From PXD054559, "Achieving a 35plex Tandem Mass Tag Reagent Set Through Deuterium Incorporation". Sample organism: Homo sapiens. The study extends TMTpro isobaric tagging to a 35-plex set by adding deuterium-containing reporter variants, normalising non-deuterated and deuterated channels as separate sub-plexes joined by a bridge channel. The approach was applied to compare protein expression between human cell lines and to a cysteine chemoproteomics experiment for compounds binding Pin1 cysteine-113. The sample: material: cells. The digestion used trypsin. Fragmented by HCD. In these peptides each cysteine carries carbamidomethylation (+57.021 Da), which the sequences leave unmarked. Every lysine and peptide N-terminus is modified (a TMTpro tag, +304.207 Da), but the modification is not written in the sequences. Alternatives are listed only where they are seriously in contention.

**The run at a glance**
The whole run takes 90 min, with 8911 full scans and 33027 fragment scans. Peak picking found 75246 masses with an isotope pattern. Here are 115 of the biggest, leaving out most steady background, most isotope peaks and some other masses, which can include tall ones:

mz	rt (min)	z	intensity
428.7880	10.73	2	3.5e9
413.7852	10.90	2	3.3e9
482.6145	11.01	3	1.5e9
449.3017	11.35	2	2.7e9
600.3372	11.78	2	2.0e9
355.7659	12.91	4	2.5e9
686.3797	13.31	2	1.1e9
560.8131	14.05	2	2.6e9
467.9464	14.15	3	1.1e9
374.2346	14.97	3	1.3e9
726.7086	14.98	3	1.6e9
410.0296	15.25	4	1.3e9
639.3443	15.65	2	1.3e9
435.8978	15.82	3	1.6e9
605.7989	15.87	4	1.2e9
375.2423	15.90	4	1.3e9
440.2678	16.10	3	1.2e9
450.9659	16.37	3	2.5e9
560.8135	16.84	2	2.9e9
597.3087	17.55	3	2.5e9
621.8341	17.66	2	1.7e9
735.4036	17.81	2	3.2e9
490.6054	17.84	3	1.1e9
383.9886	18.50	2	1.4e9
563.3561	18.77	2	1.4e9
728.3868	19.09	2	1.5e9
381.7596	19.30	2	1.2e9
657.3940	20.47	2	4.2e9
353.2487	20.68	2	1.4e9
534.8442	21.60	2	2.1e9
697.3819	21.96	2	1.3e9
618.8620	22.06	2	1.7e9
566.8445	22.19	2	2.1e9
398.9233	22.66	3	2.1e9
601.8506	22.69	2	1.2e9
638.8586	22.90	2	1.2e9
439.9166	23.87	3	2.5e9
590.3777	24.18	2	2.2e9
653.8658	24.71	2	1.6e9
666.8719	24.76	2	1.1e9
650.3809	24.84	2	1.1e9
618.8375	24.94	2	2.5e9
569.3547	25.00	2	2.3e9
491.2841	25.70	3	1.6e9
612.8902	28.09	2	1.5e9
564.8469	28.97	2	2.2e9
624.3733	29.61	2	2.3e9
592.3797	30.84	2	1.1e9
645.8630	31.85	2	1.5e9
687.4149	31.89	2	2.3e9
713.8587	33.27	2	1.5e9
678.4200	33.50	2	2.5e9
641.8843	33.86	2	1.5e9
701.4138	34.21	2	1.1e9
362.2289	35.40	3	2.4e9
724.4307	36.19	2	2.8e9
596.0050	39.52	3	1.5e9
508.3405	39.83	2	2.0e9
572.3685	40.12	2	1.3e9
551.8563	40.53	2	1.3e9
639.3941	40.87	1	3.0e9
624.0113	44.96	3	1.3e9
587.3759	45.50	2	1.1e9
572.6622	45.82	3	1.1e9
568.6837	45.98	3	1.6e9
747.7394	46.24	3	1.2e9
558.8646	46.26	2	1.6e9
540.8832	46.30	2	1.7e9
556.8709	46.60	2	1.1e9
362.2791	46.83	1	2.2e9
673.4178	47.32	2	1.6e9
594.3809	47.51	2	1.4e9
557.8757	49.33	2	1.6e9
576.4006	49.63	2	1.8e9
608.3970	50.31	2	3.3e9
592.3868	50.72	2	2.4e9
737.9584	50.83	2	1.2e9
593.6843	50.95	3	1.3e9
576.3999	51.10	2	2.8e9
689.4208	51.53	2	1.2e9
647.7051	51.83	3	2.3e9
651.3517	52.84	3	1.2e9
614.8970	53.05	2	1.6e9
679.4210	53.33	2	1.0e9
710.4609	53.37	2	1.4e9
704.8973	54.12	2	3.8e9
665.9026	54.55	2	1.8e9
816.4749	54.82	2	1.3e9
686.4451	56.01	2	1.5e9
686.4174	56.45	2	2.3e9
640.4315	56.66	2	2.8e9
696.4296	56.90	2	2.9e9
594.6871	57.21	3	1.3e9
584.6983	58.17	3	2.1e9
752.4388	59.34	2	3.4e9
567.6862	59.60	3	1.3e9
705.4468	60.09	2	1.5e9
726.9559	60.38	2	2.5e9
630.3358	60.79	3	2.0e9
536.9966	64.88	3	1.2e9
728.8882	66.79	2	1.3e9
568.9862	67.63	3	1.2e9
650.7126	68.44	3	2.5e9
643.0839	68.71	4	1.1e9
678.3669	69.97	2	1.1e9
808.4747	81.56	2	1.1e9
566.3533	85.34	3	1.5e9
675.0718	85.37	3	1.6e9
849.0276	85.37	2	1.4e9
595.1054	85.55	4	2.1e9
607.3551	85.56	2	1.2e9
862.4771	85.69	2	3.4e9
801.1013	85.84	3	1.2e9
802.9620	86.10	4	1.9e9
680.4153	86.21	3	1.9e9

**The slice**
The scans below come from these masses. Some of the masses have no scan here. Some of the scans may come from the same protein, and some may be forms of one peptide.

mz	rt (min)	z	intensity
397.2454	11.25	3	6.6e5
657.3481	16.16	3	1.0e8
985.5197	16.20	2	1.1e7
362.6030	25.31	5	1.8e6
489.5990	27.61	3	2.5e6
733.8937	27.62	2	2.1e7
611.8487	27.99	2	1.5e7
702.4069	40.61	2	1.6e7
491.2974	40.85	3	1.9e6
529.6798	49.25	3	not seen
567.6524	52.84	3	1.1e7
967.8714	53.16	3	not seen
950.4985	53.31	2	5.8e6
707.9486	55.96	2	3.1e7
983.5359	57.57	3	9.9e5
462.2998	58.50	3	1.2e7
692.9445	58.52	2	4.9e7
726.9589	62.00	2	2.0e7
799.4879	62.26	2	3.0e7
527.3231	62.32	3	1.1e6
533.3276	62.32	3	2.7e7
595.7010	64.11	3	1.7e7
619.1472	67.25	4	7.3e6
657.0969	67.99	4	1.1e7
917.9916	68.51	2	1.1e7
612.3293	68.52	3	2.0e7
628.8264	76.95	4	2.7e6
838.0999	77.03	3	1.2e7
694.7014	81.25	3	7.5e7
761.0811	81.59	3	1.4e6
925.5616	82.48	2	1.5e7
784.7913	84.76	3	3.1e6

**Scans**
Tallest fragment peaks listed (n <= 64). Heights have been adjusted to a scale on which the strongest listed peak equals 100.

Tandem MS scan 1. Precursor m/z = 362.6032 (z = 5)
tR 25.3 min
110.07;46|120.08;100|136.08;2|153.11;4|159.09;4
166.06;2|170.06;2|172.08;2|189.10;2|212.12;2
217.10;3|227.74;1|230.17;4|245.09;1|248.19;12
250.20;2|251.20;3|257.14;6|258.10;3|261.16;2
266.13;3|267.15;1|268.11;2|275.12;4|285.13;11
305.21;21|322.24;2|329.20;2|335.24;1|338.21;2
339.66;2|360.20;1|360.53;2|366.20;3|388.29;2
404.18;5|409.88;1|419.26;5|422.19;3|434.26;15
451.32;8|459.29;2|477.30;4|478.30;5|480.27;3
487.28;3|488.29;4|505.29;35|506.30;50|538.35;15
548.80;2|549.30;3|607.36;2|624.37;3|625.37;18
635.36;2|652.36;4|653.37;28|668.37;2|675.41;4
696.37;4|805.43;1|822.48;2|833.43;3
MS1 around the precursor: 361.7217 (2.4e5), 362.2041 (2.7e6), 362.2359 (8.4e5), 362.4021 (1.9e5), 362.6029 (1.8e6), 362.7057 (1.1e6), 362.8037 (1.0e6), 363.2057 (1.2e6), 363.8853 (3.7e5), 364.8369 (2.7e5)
Annotation: 451.32 (y1); 538.35 (y2); 675.41 (y3); 338.21 (y3++); 822.48 (y4); 480.27 (y5++); 548.80 (y6++); 366.20 (y6+++); 419.26 (b1); 329.20 (y3-H2O++); 549.30 (b2-NH3); 696.37 (b3-NH3); 833.43 (b4-NH3); 257.14 (internal FH-CO); 275.12 (internal HH); 285.13 (internal FH); 422.19 (internal FHH); 110.07 (immonium H); 120.08 (immonium F); 305.21 (cleaved tag)
Best hit: NFFHHFHSK [near certain]

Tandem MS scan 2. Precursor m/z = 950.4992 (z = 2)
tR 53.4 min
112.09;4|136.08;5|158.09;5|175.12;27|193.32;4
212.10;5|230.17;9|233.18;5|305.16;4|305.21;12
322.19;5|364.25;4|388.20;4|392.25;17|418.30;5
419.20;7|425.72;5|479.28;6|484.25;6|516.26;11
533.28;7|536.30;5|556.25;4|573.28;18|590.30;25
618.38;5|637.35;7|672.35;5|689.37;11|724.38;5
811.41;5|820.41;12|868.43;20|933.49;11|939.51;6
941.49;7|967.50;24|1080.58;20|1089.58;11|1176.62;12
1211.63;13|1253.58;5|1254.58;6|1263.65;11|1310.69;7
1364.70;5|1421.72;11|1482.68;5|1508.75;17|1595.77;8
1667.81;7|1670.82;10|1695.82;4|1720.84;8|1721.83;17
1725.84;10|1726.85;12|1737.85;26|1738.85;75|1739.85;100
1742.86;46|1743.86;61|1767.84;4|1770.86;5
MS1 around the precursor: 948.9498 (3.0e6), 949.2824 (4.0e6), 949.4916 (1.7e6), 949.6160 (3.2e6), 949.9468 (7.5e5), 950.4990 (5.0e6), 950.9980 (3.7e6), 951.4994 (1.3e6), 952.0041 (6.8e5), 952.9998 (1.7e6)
Annotation: 175.12 (y1); 322.19 (y2); 533.28 (y4); 590.30 (y5); 689.37 (y6); 820.41 (y7); 933.49 (y8); 1089.58 (y10); 1176.62 (y11); 1263.65 (y12); 1364.70 (y13); 1421.72 (y14); 1508.75 (y15); 392.25 (b1); 479.28 (b2); 536.30 (b3); 637.35 (b4); 724.38 (b5); 811.41 (b6); 868.43 (b7); 967.50 (b8); 1080.58 (b9); 1211.63 (b10); 1310.69 (b11); 158.09 (y1-NH3); 305.16 (y2-NH3); 419.20 (y3-NH3); 516.26 (y4-NH3); 573.28 (y5-NH3); 672.35 (y6-NH3); 364.25 (a1); 939.51 (a8); 941.49 (p-H2O++); 212.10 (internal PN); 112.09 (immonium R-NH3); 305.21 (cleaved tag)
Best hit: SSGTSSGVLMVGPNFR [near certain]

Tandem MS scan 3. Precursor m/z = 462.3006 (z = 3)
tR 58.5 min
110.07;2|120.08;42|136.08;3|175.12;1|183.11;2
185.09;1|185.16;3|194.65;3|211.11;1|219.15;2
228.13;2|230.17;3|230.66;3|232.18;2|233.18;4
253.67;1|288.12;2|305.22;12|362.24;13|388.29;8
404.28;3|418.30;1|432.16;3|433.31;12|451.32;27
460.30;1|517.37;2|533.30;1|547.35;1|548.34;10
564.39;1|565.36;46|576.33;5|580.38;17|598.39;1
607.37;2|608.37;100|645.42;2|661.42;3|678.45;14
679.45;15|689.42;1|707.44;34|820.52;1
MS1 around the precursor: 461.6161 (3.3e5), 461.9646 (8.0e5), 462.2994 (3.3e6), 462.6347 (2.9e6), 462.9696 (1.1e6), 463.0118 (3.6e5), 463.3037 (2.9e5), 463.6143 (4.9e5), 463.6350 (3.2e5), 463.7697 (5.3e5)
Annotation: 451.32 (y1); 565.36 (y2); 678.45 (y3); 362.24 (b1); 608.37 (b3); 707.44 (b4); 820.52 (b5); 547.35 (y2-H2O); 548.34 (y2-NH3); 661.42 (y3-NH3); 433.31 (a2); 580.38 (a3); 679.45 (a4); 228.13 (internal LN); 120.08 (immonium F); 305.22 (cleaved tag)
Best hit: GVFVLNK [very likely]

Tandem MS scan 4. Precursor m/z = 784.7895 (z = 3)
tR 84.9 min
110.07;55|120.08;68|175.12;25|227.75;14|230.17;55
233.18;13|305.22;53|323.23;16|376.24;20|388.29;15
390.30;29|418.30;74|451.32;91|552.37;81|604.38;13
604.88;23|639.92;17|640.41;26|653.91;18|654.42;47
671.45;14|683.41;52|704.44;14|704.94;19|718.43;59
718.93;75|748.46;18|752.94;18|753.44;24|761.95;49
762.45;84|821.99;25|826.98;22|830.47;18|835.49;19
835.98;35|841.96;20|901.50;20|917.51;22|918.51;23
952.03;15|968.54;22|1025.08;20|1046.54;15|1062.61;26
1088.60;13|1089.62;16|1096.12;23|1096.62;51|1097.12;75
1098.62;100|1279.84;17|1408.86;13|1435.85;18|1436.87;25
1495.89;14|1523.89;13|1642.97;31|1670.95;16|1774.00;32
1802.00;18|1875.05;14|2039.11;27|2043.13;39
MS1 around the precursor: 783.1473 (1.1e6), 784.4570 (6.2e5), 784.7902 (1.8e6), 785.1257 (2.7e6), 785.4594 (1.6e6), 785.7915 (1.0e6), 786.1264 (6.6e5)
Annotation: 451.32 (y1); 552.37 (y2); 683.41 (y3); 830.47 (y4); 917.51 (y5); 1046.54 (y6); 418.30 (b1); 671.45 (b3); 604.38 (b9++); 653.91 (b10++); 1435.85 (b11); 718.43 (b11++); 761.95 (b12++); 835.49 (b13++); 654.42 (b3-NH3); 376.24 (b4-NH3++); 752.94 (b12-H2O++); 753.44 (b12-NH3++); 826.98 (b13-NH3++); 390.30 (a1); 120.08 (immonium F); 305.22 (cleaved tag); 718.93 (b11++ iso1); 762.45 (b12++ iso1); 835.98 (b13++ iso1); 918.51 (y5 iso1)
Best hit: LPRPPAITGVESFMTK [near certain]

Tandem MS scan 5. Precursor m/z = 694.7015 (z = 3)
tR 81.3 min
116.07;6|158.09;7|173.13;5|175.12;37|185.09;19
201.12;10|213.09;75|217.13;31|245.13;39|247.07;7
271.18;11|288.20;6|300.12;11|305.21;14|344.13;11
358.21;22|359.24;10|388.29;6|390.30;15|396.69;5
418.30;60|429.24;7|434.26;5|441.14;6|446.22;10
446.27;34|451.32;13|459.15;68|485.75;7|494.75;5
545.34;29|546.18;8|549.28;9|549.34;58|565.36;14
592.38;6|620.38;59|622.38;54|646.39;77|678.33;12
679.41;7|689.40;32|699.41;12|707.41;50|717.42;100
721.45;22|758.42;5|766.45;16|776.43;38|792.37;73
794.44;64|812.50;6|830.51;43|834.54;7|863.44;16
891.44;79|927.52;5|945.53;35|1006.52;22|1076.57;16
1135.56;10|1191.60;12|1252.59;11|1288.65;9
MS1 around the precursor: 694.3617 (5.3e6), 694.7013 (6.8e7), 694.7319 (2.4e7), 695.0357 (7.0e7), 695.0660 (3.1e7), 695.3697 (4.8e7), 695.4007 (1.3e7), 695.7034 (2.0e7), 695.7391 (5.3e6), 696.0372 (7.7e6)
Annotation: 175.12 (y1); 288.20 (y2); 359.24 (y3); 446.27 (y4); 545.34 (y5); 646.39 (y6); 717.42 (y7); 830.51 (y8); 945.53 (y9); 1076.57 (y10); 1191.60 (y11); 1288.65 (y12); 418.30 (b1); 549.34 (b2); 620.38 (b3); 707.41 (b4); 794.44 (b5); 1006.52 (b7); 1252.59 (b9); 158.09 (y1-NH3); 271.18 (y2-NH3); 429.24 (y4-NH3); 699.41 (y7-H2O); 812.50 (y8-H2O); 927.52 (y9-H2O); 689.40 (b4-H2O); 776.43 (b5-H2O); 390.30 (a1); 592.38 (a3); 679.41 (a4); 766.45 (a5); 173.13 (internal TV-CO); 185.09 (internal SP); 201.12 (internal TV); 213.09 (internal PD); 247.07 (internal DM); 300.12 (internal SPD); 344.13 (internal PDM); 459.15 (internal PDMD); 305.21 (cleaved tag)
Best hit: IMASSPDMDLATVSALR [near certain]

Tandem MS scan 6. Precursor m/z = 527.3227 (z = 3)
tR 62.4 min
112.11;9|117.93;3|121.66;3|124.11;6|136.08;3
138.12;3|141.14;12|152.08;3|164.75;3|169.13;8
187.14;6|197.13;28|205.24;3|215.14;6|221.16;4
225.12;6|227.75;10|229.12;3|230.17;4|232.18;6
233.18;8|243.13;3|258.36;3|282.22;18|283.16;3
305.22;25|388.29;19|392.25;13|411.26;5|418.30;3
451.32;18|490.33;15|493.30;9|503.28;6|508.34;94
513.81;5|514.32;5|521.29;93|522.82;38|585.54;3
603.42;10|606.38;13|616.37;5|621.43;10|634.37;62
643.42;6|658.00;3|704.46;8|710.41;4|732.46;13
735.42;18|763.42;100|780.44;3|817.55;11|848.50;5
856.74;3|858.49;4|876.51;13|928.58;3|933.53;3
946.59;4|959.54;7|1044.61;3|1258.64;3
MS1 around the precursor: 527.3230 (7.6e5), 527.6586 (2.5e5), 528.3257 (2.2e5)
Annotation: 451.32 (y1); 508.34 (y2); 621.43 (y3); 704.46 (y4); 817.55 (y5); 946.59 (y6); 392.25 (b1); 521.29 (b2); 634.37 (b3); 763.42 (b4); 876.51 (b5); 959.54 (b6); 490.33 (y2-H2O); 603.42 (y3-H2O); 928.58 (y6-H2O); 503.28 (b2-H2O); 616.37 (b3-H2O); 858.49 (b5-H2O); 493.30 (a2); 606.38 (a3); 735.42 (a4); 848.50 (a5); 169.13 (internal LT[-18.0106]-CO); 197.13 (internal LT[-18.0106]); 215.14 (internal EL-CO); 225.12 (internal EL-H2O); 243.13 (internal EL); 305.22 (cleaved tag)
Best hit: SELELT[-18.0106]LGK [very likely]

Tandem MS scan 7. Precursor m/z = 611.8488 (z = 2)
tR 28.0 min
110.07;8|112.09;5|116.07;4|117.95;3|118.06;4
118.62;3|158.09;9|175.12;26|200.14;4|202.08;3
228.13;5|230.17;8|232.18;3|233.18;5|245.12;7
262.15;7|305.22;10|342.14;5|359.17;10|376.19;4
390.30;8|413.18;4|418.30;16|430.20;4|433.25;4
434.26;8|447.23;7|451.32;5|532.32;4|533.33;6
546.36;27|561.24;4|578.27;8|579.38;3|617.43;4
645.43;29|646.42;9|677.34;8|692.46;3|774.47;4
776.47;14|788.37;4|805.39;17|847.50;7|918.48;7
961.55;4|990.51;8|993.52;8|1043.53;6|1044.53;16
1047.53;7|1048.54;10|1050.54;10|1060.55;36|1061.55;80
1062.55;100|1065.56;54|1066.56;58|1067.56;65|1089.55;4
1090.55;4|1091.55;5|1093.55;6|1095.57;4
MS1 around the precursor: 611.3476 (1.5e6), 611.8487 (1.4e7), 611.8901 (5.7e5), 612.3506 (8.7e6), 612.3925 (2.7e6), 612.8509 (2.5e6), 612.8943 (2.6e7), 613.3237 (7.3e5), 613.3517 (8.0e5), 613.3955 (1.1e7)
Annotation: 175.12 (y1); 262.15 (y2); 376.19 (y3); 447.23 (y4); 578.27 (y5); 677.34 (y6); 805.39 (y7); 418.30 (b1); 546.36 (b2); 645.43 (b3); 776.47 (b4); 847.50 (b5); 961.55 (b6); 158.09 (y1-NH3); 245.12 (y2-NH3); 359.17 (y3-NH3); 430.20 (y4-NH3); 561.24 (y5-NH3); 788.37 (y7-NH3); 390.30 (a1); 617.43 (a3); 112.09 (immonium R-NH3); 305.22 (cleaved tag)
Best hit: LQVMANSR [near certain]

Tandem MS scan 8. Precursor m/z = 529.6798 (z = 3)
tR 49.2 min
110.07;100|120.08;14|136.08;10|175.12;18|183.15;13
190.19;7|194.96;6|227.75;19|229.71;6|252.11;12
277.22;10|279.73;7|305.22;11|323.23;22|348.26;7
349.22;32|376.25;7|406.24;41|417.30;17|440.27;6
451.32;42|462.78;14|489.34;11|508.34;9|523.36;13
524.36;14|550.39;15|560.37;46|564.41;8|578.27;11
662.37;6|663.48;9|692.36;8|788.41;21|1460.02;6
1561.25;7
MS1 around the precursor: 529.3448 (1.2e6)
Annotation: 451.32 (y1); 550.39 (y2); 663.48 (y3); 376.25 (b1); 489.34 (b2); 560.37 (b3); 349.22 (b4++); 406.24 (b5++); 462.78 (b6++); 348.26 (a1); 252.11 (internal HN); 110.07 (immonium H); 305.22 (cleaved tag)
Best hit: ALAHNLLVK [near certain]

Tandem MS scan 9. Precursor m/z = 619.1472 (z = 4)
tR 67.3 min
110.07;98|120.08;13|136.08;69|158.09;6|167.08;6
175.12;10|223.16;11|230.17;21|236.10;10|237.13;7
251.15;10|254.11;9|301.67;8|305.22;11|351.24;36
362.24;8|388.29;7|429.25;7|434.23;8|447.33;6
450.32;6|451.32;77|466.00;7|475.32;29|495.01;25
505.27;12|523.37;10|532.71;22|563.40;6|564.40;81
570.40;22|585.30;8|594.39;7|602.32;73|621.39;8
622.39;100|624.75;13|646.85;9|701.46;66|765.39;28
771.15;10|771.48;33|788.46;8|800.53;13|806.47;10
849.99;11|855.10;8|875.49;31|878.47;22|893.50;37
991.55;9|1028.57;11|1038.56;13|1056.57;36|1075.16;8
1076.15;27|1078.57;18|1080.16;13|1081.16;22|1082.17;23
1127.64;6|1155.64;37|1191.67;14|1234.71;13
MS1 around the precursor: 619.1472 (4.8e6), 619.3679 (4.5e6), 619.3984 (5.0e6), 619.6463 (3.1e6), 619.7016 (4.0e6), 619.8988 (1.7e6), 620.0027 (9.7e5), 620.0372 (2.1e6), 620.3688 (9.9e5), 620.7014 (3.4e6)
Annotation: 175.12 (y1); 434.23 (y4); 505.27 (y5); 602.32 (y6); 301.67 (y6++); 765.39 (y7); 878.47 (y8); 991.55 (y9); 1078.57 (y10); 1191.67 (y11); 466.00 (b4+++); 495.01 (b5+++); 532.71 (b6+++); 855.10 (b7++); 570.40 (b7+++); 624.75 (b8+++); 158.09 (y1-NH3); 585.30 (y6-NH3); 136.08 (immonium Y); 305.22 (cleaved tag)
Best hit: KLKLSILYPATTGR [near certain]

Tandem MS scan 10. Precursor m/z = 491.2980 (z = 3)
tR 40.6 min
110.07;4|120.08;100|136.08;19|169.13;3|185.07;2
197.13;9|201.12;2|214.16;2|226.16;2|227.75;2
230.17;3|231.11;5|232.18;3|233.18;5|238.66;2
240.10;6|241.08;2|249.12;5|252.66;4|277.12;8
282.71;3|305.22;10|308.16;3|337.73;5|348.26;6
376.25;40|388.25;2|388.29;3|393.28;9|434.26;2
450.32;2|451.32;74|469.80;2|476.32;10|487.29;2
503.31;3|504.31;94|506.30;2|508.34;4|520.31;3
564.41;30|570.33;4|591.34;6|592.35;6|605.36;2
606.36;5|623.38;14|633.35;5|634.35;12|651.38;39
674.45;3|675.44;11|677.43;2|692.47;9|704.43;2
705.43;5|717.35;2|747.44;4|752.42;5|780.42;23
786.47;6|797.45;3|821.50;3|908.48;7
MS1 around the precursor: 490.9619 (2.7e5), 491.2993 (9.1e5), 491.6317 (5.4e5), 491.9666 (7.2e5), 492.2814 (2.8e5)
Annotation: 451.32 (y1); 226.16 (y1++); 564.41 (y2); 282.71 (y2++); 692.47 (y3); 821.50 (y4); 376.25 (b1); 504.31 (b2); 651.38 (b3); 780.42 (b4); 908.48 (b5); 674.45 (y3-H2O); 675.44 (y3-NH3); 487.29 (b2-NH3); 634.35 (b3-NH3); 348.26 (a1); 476.32 (a2); 623.38 (a3); 752.42 (a4); 249.12 (internal FE-CO); 277.12 (internal FE); 120.08 (immonium F); 305.22 (cleaved tag)
Best hit: AQFEQLK [near certain]

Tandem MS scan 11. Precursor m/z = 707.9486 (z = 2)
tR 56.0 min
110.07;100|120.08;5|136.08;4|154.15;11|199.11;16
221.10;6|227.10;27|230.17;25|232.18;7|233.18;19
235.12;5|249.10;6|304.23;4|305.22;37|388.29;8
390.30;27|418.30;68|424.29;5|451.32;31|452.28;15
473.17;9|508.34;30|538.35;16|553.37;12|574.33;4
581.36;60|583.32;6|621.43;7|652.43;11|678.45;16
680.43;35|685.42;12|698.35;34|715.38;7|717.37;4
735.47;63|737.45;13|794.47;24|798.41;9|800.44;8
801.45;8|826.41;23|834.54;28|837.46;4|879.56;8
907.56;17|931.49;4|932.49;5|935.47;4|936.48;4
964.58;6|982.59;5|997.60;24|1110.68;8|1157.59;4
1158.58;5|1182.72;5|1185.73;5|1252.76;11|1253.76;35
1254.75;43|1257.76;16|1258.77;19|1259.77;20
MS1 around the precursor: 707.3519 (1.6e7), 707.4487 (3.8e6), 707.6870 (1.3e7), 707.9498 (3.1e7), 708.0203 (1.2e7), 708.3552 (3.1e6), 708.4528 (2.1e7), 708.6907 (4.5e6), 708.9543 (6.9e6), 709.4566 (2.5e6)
Annotation: 451.32 (y1); 508.34 (y2); 621.43 (y3); 678.45 (y4); 735.47 (y5); 834.54 (y6); 997.60 (y7); 418.30 (b1); 581.36 (b2); 680.43 (b3); 737.45 (b4); 794.47 (b5); 907.56 (b6); 964.58 (b7); 390.30 (a1); 553.37 (a2); 652.43 (a3); 879.56 (a6); 136.08 (immonium Y); 305.22 (cleaved tag)
Best hit: LYVGGLGK [near certain]
Apparently also in the isolation window: FMDQHPEMDFSK (3+), giving 538.35 (y2); 583.32 (b2); 685.42 (y3); 698.35 (b3); 826.41 (b4); 931.49 (y5); 1157.59 (y7)

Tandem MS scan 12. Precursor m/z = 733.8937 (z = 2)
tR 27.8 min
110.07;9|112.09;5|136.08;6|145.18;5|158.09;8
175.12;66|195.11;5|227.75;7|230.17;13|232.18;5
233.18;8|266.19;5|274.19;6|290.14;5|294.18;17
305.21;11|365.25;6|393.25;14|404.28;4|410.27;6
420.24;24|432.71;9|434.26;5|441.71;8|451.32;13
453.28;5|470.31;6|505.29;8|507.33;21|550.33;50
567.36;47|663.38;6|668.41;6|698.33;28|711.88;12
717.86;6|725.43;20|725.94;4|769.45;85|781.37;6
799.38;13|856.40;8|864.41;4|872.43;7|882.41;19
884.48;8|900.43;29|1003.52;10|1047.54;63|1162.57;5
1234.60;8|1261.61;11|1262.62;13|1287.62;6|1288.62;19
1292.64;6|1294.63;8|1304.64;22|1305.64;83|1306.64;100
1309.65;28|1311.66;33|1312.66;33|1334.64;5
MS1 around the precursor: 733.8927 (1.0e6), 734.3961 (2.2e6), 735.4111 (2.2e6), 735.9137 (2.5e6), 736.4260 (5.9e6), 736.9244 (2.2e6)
Annotation: 175.12 (y1); 274.19 (y2); 470.31 (y4); 567.36 (y5); 668.41 (y6); 769.45 (y7); 884.48 (y8); 1047.54 (y9); 420.24 (b1); 698.33 (b3); 799.38 (b4); 900.43 (b5); 158.09 (y1-NH3); 453.28 (y4-NH3); 550.33 (y5-NH3); 781.37 (b4-H2O); 882.41 (b5-H2O); 872.43 (a5); 195.11 (internal PP); 294.18 (internal PPV); 393.25 (internal PPVV); 112.09 (immonium R-NH3); 136.08 (immonium Y); 305.21 (cleaved tag)
Best hit: DYDTTPPVVR [near certain]

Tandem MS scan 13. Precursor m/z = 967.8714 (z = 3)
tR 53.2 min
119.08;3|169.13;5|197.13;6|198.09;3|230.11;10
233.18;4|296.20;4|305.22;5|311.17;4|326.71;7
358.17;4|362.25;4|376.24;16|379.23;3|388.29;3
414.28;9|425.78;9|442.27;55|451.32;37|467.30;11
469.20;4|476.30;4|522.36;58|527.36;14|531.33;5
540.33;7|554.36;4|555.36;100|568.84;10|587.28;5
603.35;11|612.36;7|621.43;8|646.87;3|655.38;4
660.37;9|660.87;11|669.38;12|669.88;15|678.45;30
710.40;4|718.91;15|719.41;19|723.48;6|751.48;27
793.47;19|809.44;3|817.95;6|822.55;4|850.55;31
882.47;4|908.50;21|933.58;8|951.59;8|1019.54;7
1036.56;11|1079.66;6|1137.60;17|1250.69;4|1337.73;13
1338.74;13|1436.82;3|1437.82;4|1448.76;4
Annotation: 451.32 (y1); 522.36 (y2); 621.43 (y3); 678.45 (y4); 793.47 (y5); 908.50 (y6); 1036.56 (y7); 1137.60 (y8); 1250.69 (y9); 442.27 (b1); 555.36 (b2); 326.71 (b3++); 751.48 (b4); 376.24 (b4++); 850.55 (b5); 425.78 (b5++); 951.59 (b6); 476.30 (b6++); 1079.66 (b7); 540.33 (b7++); 568.84 (b8++); 612.36 (b9++); 669.38 (b10++); 1436.82 (b11); 718.91 (b11++); 1019.54 (y7-NH3); 1448.76 (y11-NH3); 933.58 (b6-H2O); 467.30 (b6-H2O++); 531.33 (b7-H2O++); 603.35 (b9-H2O++); 660.37 (b10-H2O++); 660.87 (b10-NH3++); 710.40 (b11-NH3++); 817.95 (b13-NH3++); 414.28 (a1); 527.36 (a2); 723.48 (a4); 822.55 (a5); 169.13 (internal PV-CO); 197.13 (internal PV); 230.11 (internal TQ); 296.20 (internal PVV); 358.17 (internal GSNV); 305.22 (cleaved tag); 669.88 (b10++ iso1); 719.41 (b11++ iso1); 1437.82 (b11 iso1)
Best hit: HIPVVTQGSNVQSLTQDDGVAK [near certain]

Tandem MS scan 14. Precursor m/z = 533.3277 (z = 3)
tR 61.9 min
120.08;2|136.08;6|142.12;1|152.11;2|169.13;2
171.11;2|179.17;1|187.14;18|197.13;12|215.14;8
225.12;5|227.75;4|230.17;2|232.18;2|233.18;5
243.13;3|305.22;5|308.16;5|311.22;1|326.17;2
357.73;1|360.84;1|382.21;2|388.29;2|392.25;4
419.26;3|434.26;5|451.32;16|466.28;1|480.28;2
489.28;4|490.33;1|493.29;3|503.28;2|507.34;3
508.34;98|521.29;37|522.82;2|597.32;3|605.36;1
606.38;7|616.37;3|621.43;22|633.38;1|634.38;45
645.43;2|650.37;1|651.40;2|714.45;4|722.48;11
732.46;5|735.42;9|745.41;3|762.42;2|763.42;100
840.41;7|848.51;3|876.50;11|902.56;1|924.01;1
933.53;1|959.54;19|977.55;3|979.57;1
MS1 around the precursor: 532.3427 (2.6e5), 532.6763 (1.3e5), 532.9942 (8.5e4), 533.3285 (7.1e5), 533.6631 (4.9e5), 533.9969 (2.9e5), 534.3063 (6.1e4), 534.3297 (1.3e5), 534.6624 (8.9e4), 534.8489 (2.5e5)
Compared with scan 6, this peptide measures about 18.02 Da heavier. Shared peaks include scan 6's b1, b2, b3, b4, b5, y1, y2 and y3. Moved by the same mass: scan 6's b6 to 977.55, y4 to 722.48.
Annotation: 451.32 (y1); 508.34 (y2); 621.43 (y3); 311.22 (y3++); 722.48 (y4); 392.25 (b1); 521.29 (b2); 634.38 (b3); 763.42 (b4); 876.50 (b5); 977.55 (b6); 490.33 (y2-H2O); 503.28 (b2-H2O); 616.37 (b3-H2O); 745.41 (b4-H2O); 959.54 (b6-H2O); 493.29 (a2); 606.38 (a3); 735.42 (a4); 848.51 (a5); 171.11 (internal LG); 187.14 (internal LT-CO); 197.13 (internal LT-H2O); 215.14 (internal LT); 225.12 (internal EL-H2O); 243.13 (internal EL); 305.22 (cleaved tag)
Best hit: SELELTLGK [near certain]

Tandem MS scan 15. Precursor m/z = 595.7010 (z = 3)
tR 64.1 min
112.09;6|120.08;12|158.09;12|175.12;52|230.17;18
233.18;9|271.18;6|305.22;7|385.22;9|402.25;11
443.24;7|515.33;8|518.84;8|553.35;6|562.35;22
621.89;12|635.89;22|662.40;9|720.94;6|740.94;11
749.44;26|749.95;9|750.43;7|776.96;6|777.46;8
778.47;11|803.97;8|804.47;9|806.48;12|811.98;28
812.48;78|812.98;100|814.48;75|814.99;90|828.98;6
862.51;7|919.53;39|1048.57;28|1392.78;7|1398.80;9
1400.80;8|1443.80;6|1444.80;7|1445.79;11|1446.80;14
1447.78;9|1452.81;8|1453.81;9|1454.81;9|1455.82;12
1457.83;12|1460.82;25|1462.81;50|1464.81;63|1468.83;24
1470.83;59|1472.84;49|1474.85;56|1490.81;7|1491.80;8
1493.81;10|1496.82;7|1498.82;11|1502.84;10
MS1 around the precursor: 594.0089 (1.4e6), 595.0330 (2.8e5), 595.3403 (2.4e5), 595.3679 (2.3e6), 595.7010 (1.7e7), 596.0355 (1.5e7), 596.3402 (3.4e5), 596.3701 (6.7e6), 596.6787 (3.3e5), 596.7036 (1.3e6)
Annotation: 175.12 (y1); 402.25 (y4); 515.33 (y5); 662.40 (y6); 749.44 (y7); 862.51 (y8); 919.53 (y9); 1048.57 (y10); 518.84 (b4++); 562.35 (b5++); 635.89 (b6++); 720.94 (b8++); 158.09 (y1-NH3); 271.18 (y2-NH3); 385.22 (y4-NH3); 553.35 (b5-H2O++); 740.94 (b9-NH3++); 112.09 (immonium R-NH3); 120.08 (immonium F); 305.22 (cleaved tag)
Best hit: KEGLSFLGGLR [near certain]

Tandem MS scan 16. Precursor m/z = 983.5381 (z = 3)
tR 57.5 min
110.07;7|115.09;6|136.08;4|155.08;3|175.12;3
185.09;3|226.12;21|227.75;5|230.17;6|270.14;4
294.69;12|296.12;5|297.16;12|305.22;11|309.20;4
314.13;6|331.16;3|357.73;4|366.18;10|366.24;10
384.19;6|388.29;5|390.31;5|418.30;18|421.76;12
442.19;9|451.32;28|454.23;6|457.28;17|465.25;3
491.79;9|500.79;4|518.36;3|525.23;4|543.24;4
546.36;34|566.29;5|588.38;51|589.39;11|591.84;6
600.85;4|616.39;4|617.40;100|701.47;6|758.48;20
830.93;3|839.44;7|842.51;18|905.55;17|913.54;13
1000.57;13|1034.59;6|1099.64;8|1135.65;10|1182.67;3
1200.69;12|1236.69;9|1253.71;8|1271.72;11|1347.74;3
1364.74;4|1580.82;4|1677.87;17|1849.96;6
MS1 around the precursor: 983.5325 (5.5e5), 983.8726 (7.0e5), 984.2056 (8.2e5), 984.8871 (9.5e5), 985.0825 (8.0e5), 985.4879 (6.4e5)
Annotation: 451.32 (y1); 588.38 (y2); 294.69 (y2++); 701.47 (y3); 758.48 (y4); 905.55 (y5); 1034.59 (y6); 1135.65 (y7); 1236.69 (y8); 1364.74 (y9); 1580.82 (y11); 1677.87 (y12); 839.44 (y12++); 1849.96 (y14); 418.30 (b1); 546.36 (b2); 617.40 (b3); 842.51 (b5); 913.54 (b6); 1000.57 (b7); 1099.64 (b8); 1200.69 (b9); 1271.72 (b10); 1347.74 (y9-NH3); 830.93 (y12-NH3++); 1182.67 (b9-H2O); 1253.71 (b10-H2O); 390.31 (a1); 518.36 (a2); 589.39 (a3); 185.09 (internal PS); 226.12 (internal PQ); 270.14 (internal TAP); 296.12 (internal PSE-H2O); 297.16 (internal QAP); 314.13 (internal PSE); 331.16 (internal QTT); 384.19 (internal PQAS); 442.19 (internal PSEQ); 543.24 (internal PSEQT); 110.07 (immonium H); 305.22 (cleaved tag)
Best hit: LQAPQASVTAPSEQTTEFGIHK [near certain]

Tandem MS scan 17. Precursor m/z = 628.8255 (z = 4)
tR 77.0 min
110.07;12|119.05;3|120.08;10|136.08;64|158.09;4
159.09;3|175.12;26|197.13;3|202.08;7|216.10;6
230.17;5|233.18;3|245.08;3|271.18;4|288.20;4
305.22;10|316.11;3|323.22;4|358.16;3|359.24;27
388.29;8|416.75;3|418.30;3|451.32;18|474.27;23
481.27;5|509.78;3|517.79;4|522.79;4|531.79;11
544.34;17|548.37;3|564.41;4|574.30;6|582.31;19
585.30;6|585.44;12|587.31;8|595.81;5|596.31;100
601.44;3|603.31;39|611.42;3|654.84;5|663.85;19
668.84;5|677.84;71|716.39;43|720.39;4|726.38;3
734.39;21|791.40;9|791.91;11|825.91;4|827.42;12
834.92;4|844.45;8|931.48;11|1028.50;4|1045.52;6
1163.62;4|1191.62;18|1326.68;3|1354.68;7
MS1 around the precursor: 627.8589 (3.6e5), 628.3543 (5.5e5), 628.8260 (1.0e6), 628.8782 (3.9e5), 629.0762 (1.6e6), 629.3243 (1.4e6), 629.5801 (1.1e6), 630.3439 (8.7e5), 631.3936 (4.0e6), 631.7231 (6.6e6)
Annotation: 175.12 (y1); 288.20 (y2); 359.24 (y3); 474.27 (y4); 603.31 (y5); 716.39 (y6); 844.45 (y7); 931.48 (y8); 1045.52 (y9); 416.75 (b4++); 481.27 (b5++); 531.79 (b6++); 1191.62 (b7); 596.31 (b7++); 1354.68 (b8); 677.84 (b8++); 734.39 (b9++); 791.40 (b10++); 834.92 (b11++); 158.09 (y1-NH3); 271.18 (y2-NH3); 585.30 (y5-H2O); 827.42 (y7-NH3); 1028.50 (y9-NH3); 522.79 (b6-H2O++); 587.31 (b7-H2O++); 668.84 (b8-H2O++); 825.91 (b11-H2O++); 1163.62 (a7); 1326.68 (a8); 202.08 (internal NS); 216.10 (internal SQ); 245.08 (internal ED); 316.11 (internal EDA); 358.16 (internal LED); 136.08 (immonium Y); 305.22 (cleaved tag); 791.91 (b10++ iso1)
Best hit: RLEEETEYLNSQLEDAIR [near certain]

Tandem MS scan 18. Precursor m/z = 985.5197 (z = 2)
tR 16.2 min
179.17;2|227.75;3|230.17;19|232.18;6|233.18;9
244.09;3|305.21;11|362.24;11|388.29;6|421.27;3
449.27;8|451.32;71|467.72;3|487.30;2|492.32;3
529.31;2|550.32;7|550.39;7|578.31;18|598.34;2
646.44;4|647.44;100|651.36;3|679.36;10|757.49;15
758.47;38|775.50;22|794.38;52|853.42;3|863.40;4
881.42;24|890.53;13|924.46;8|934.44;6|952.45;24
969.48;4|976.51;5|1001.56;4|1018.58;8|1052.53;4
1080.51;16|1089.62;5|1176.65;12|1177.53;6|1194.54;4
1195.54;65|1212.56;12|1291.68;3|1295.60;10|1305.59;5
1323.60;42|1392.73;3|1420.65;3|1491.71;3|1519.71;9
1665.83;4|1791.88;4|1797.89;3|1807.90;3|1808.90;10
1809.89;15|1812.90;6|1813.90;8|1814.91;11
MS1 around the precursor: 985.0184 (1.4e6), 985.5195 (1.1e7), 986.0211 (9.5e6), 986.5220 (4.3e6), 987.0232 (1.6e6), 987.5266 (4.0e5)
Annotation: 451.32 (y1); 550.39 (y2); 647.44 (y3); 775.50 (y4); 890.53 (y5); 1018.58 (y6); 1089.62 (y7); 1176.65 (y8); 1291.68 (y9); 1392.73 (y10); 362.24 (b1); 449.27 (b2); 578.31 (b3); 679.36 (b4); 794.38 (b5); 881.42 (b6); 952.45 (b7); 1080.51 (b8); 1195.54 (b9); 1323.60 (b10); 1420.65 (b11); 1519.71 (b12); 757.49 (y4-H2O); 758.47 (y4-NH3); 1001.56 (y6-NH3); 863.40 (b6-H2O); 934.44 (b7-H2O); 1177.53 (b9-H2O); 1305.59 (b10-H2O); 421.27 (a2); 550.32 (a3); 651.36 (a4); 853.42 (a6); 924.46 (a7); 1295.60 (a10); 1491.71 (a12); 976.51 (p-H2O++); 244.09 (internal QD); 305.21 (cleaved tag)
Best hit: GSETDSAQDQPVK [near certain]

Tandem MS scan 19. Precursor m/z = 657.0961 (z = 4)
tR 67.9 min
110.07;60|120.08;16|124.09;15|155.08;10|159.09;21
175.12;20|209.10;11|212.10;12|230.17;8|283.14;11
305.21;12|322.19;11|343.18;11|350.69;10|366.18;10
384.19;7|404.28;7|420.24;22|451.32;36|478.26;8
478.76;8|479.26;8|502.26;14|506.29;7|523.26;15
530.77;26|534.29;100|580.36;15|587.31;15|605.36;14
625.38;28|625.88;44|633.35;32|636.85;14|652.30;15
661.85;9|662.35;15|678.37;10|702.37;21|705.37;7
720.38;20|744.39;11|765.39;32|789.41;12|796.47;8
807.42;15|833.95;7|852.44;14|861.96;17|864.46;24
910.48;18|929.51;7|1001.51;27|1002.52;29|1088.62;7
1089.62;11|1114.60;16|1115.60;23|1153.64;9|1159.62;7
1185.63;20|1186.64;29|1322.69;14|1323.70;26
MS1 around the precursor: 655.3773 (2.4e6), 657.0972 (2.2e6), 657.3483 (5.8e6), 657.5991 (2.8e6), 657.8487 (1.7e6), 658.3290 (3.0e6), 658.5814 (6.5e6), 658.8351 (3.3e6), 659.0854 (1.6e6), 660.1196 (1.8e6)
Annotation: 175.12 (y1); 322.19 (y2); 523.26 (y5); 652.30 (y6); 765.39 (y7); 864.46 (y8); 1001.51 (y9); 1114.60 (y10); 1185.63 (y11); 1322.69 (y12); 661.85 (y12++); 479.26 (y13+++); 420.24 (b1); 534.29 (b2); 633.35 (b3); 720.38 (b4); 807.42 (b5); 852.44 (y17-H2O++); 702.37 (b4-H2O); 789.41 (b5-H2O); 506.29 (a2); 605.36 (a3); 155.08 (internal PG); 209.10 (internal HA); 212.10 (internal PGG); 283.14 (internal PGGA); 384.19 (internal PGGAT); 110.07 (immonium H); 120.08 (immonium F); 305.21 (cleaved tag); 1002.52 (y9 iso1)
Best hit: DNVSSPGGATIHALHVLESGGFR [near certain]

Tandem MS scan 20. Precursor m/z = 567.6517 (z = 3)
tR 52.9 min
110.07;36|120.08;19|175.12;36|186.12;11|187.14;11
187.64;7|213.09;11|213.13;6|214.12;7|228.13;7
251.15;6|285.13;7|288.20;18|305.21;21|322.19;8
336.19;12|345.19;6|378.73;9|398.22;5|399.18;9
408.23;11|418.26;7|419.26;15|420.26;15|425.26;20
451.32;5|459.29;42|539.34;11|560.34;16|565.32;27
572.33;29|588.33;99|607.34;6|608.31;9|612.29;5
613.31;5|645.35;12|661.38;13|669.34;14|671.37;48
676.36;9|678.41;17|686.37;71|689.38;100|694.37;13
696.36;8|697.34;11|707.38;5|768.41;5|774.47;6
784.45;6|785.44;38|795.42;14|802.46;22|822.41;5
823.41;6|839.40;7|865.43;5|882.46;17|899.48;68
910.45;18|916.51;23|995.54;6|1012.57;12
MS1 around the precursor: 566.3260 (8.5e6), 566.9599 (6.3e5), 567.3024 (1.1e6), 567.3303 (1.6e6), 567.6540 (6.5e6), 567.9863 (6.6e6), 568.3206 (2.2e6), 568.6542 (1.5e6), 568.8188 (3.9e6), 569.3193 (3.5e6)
Annotation: 175.12 (y1); 288.20 (y2); 425.26 (y3); 213.13 (y3++); 572.33 (y4); 686.37 (y5); 785.44 (y6); 899.48 (y7); 1012.57 (y8); 459.29 (b2); 588.33 (b3); 689.38 (b4); 802.46 (b5); 916.51 (b6); 408.23 (y3-NH3); 669.34 (y5-NH3); 768.41 (y6-NH3); 882.46 (y7-NH3); 995.54 (y8-NH3); 613.31 (y10-NH3++); 671.37 (b4-H2O); 784.45 (b5-H2O); 560.34 (a3); 661.38 (a4); 774.47 (a5); 186.12 (internal NV-CO); 214.12 (internal NV); 228.13 (internal LN); 251.15 (internal HL); 285.13 (internal FH); 398.22 (internal FHL); 399.18 (internal NFH); 110.07 (immonium H); 120.08 (immonium F); 305.21 (cleaved tag)
Best hit: PGETLNVNFHLR [near certain]

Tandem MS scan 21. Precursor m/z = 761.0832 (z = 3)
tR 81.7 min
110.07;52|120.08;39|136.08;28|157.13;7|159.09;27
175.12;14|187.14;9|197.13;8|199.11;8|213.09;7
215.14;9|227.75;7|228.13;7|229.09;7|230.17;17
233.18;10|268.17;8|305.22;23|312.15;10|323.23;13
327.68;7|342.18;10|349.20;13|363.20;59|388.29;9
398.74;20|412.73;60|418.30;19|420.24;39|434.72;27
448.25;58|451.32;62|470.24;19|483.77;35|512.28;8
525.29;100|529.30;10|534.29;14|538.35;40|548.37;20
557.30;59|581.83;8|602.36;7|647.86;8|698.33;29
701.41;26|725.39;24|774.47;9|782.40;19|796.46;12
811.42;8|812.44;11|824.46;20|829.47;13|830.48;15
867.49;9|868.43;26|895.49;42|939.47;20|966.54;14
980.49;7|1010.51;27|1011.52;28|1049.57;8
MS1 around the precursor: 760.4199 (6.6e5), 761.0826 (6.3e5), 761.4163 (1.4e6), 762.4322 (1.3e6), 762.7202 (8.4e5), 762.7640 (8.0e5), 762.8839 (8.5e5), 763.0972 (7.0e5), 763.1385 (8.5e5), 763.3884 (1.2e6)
Annotation: 451.32 (y1); 538.35 (y2); 701.41 (y3); 829.47 (y4); 420.24 (b1); 698.33 (b3); 811.42 (b4); 868.43 (b5); 939.47 (b6); 1010.51 (b7); 812.44 (y4-NH3); 136.08 (immonium Y); 305.22 (cleaved tag); 1011.52 (b7 iso1)
Best hit: N[+0.9840]YDIGAALDTIQYSK [very likely]

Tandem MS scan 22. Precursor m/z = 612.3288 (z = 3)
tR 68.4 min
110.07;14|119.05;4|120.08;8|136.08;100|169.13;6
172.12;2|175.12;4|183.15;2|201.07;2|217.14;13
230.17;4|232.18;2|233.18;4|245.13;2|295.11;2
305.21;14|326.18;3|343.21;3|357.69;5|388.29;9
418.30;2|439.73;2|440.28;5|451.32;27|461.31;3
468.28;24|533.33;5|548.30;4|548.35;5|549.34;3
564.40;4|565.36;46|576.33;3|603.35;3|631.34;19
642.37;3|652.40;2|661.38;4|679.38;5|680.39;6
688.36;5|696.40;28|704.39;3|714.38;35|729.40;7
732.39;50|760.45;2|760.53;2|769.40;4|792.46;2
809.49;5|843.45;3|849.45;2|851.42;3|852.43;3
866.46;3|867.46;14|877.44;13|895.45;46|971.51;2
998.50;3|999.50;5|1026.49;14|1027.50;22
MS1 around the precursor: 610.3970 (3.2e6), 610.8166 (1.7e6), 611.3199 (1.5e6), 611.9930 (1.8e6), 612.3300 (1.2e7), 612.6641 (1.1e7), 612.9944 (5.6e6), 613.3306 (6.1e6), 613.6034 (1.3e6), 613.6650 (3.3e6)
Annotation: 451.32 (y1); 565.36 (y2); 696.40 (y3); 809.49 (y4); 468.28 (b1); 631.34 (b2); 732.39 (b3); 895.45 (b4); 1026.49 (b5); 679.38 (y3-NH3); 792.46 (y4-NH3); 714.38 (b3-H2O); 877.44 (b4-H2O); 440.28 (a1); 603.35 (a2); 704.39 (a3); 867.46 (a4); 998.50 (a5); 217.14 (internal MI-CO); 245.13 (internal MI); 295.11 (internal YM); 136.08 (immonium Y); 305.21 (cleaved tag)
Best hit: YYTYMIMNK [near certain]

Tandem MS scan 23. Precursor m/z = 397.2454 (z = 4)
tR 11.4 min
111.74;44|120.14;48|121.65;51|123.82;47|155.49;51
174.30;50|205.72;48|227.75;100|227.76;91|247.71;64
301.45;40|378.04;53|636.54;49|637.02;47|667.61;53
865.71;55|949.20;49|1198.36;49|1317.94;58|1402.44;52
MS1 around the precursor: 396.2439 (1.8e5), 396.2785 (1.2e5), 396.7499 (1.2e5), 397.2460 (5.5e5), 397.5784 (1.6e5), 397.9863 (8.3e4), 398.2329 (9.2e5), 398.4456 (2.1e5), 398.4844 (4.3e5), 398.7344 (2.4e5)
Annotation: none
Best hit: no confident match

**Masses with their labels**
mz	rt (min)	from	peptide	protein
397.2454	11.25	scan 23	no label	-
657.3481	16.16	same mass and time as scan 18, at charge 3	GSETDSAQDQPVK	NMT1
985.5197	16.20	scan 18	GSETDSAQDQPVK	NMT1
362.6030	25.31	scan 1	NFFHHFHSK	B4GALNT3
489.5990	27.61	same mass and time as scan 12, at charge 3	DYDTTPPVVR	C3 of Bos taurus, a contaminant
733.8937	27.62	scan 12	DYDTTPPVVR	C3 of Bos taurus, a contaminant
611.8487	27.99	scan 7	LQVMANSR	KARS1
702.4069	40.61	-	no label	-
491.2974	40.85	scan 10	AQFEQLK	PLEC
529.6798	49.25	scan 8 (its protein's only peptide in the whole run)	ALAHNLLVK	PRDM16 (rests on one peptide)
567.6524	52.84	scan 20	PGETLNVNFHLR	C3 of Bos taurus, a contaminant
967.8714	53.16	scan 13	HIPVVTQGSNVQSLTQDDGVAK	C3 of Bos taurus, a contaminant
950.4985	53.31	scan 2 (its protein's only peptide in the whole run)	SSGTSSGVLMVGPNFR	CSNK1G2 (rests on one peptide)
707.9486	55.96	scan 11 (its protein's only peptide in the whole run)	LYVGGLGK	CANT1 (rests on one peptide)
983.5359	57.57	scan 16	LQAPQASVTAPSEQTTEFGIHK	RAB11FIP1
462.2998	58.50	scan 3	GVFVLNK	C3 of Bos taurus, a contaminant
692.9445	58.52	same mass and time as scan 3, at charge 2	GVFVLNK	C3 of Bos taurus, a contaminant
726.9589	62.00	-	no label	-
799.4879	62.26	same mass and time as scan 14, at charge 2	SELELTLGK	PLEC
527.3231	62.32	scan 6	SELELT[-18.0106]LGK	PLEC
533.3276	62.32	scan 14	SELELTLGK	PLEC
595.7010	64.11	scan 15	KEGLSFLGGLR	RAB11FIP1
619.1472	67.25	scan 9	KLKLSILYPATTGR	PRDX6
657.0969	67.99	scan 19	DNVSSPGGATIHALHVLESGGFR	PYCR1
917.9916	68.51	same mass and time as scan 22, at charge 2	YYTYMIMNK	C3 of Bos taurus, a contaminant
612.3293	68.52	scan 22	YYTYMIMNK	C3 of Bos taurus, a contaminant
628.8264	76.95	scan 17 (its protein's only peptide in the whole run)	RLEEETEYLNSQLEDAIR	BICD2 (rests on one peptide)
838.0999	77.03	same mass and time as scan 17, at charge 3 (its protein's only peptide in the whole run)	RLEEETEYLNSQLEDAIR	BICD2 (rests on one peptide)
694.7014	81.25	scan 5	IMASSPDMDLATVSALR	PYCR1
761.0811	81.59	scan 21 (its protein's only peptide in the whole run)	N[+0.9840]YDIGAALDTIQYSK	SQSTM1 (rests on one peptide)
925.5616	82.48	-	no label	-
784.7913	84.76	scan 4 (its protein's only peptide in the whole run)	LPRPPAITGVESFMTK	NCOA1 (rests on one peptide)

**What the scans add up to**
- Scans 3, 12, 13, 20 and 22: 5 peptides of Complement C3 (C3, Q2UVX4, Bos taurus), a common contaminant. These scans cover residues 385-406, 465-476, 487-495, 599-605 and 1244-1253 of its 1661 residues.
- Scans 5 and 19: 2 peptides of Pyrroline-5-carboxylate reductase 1, mitochondrial (PYCR1, P32322). These scans cover residues 30-46 and 229-251 of its 319 residues.
- Scans 6, 10 and 14: 2 peptides of Plectin (PLEC, Q15149). These scans cover residues 1202-1210 and 3463-3469 of its 4684 residues.
- Scans 15 and 16: 2 peptides of Rab11 family-interacting protein 1 (RAB11FIP1, Q6WKZ4). These scans cover residues 296-306 and 1032-1053 of its 1283 residues.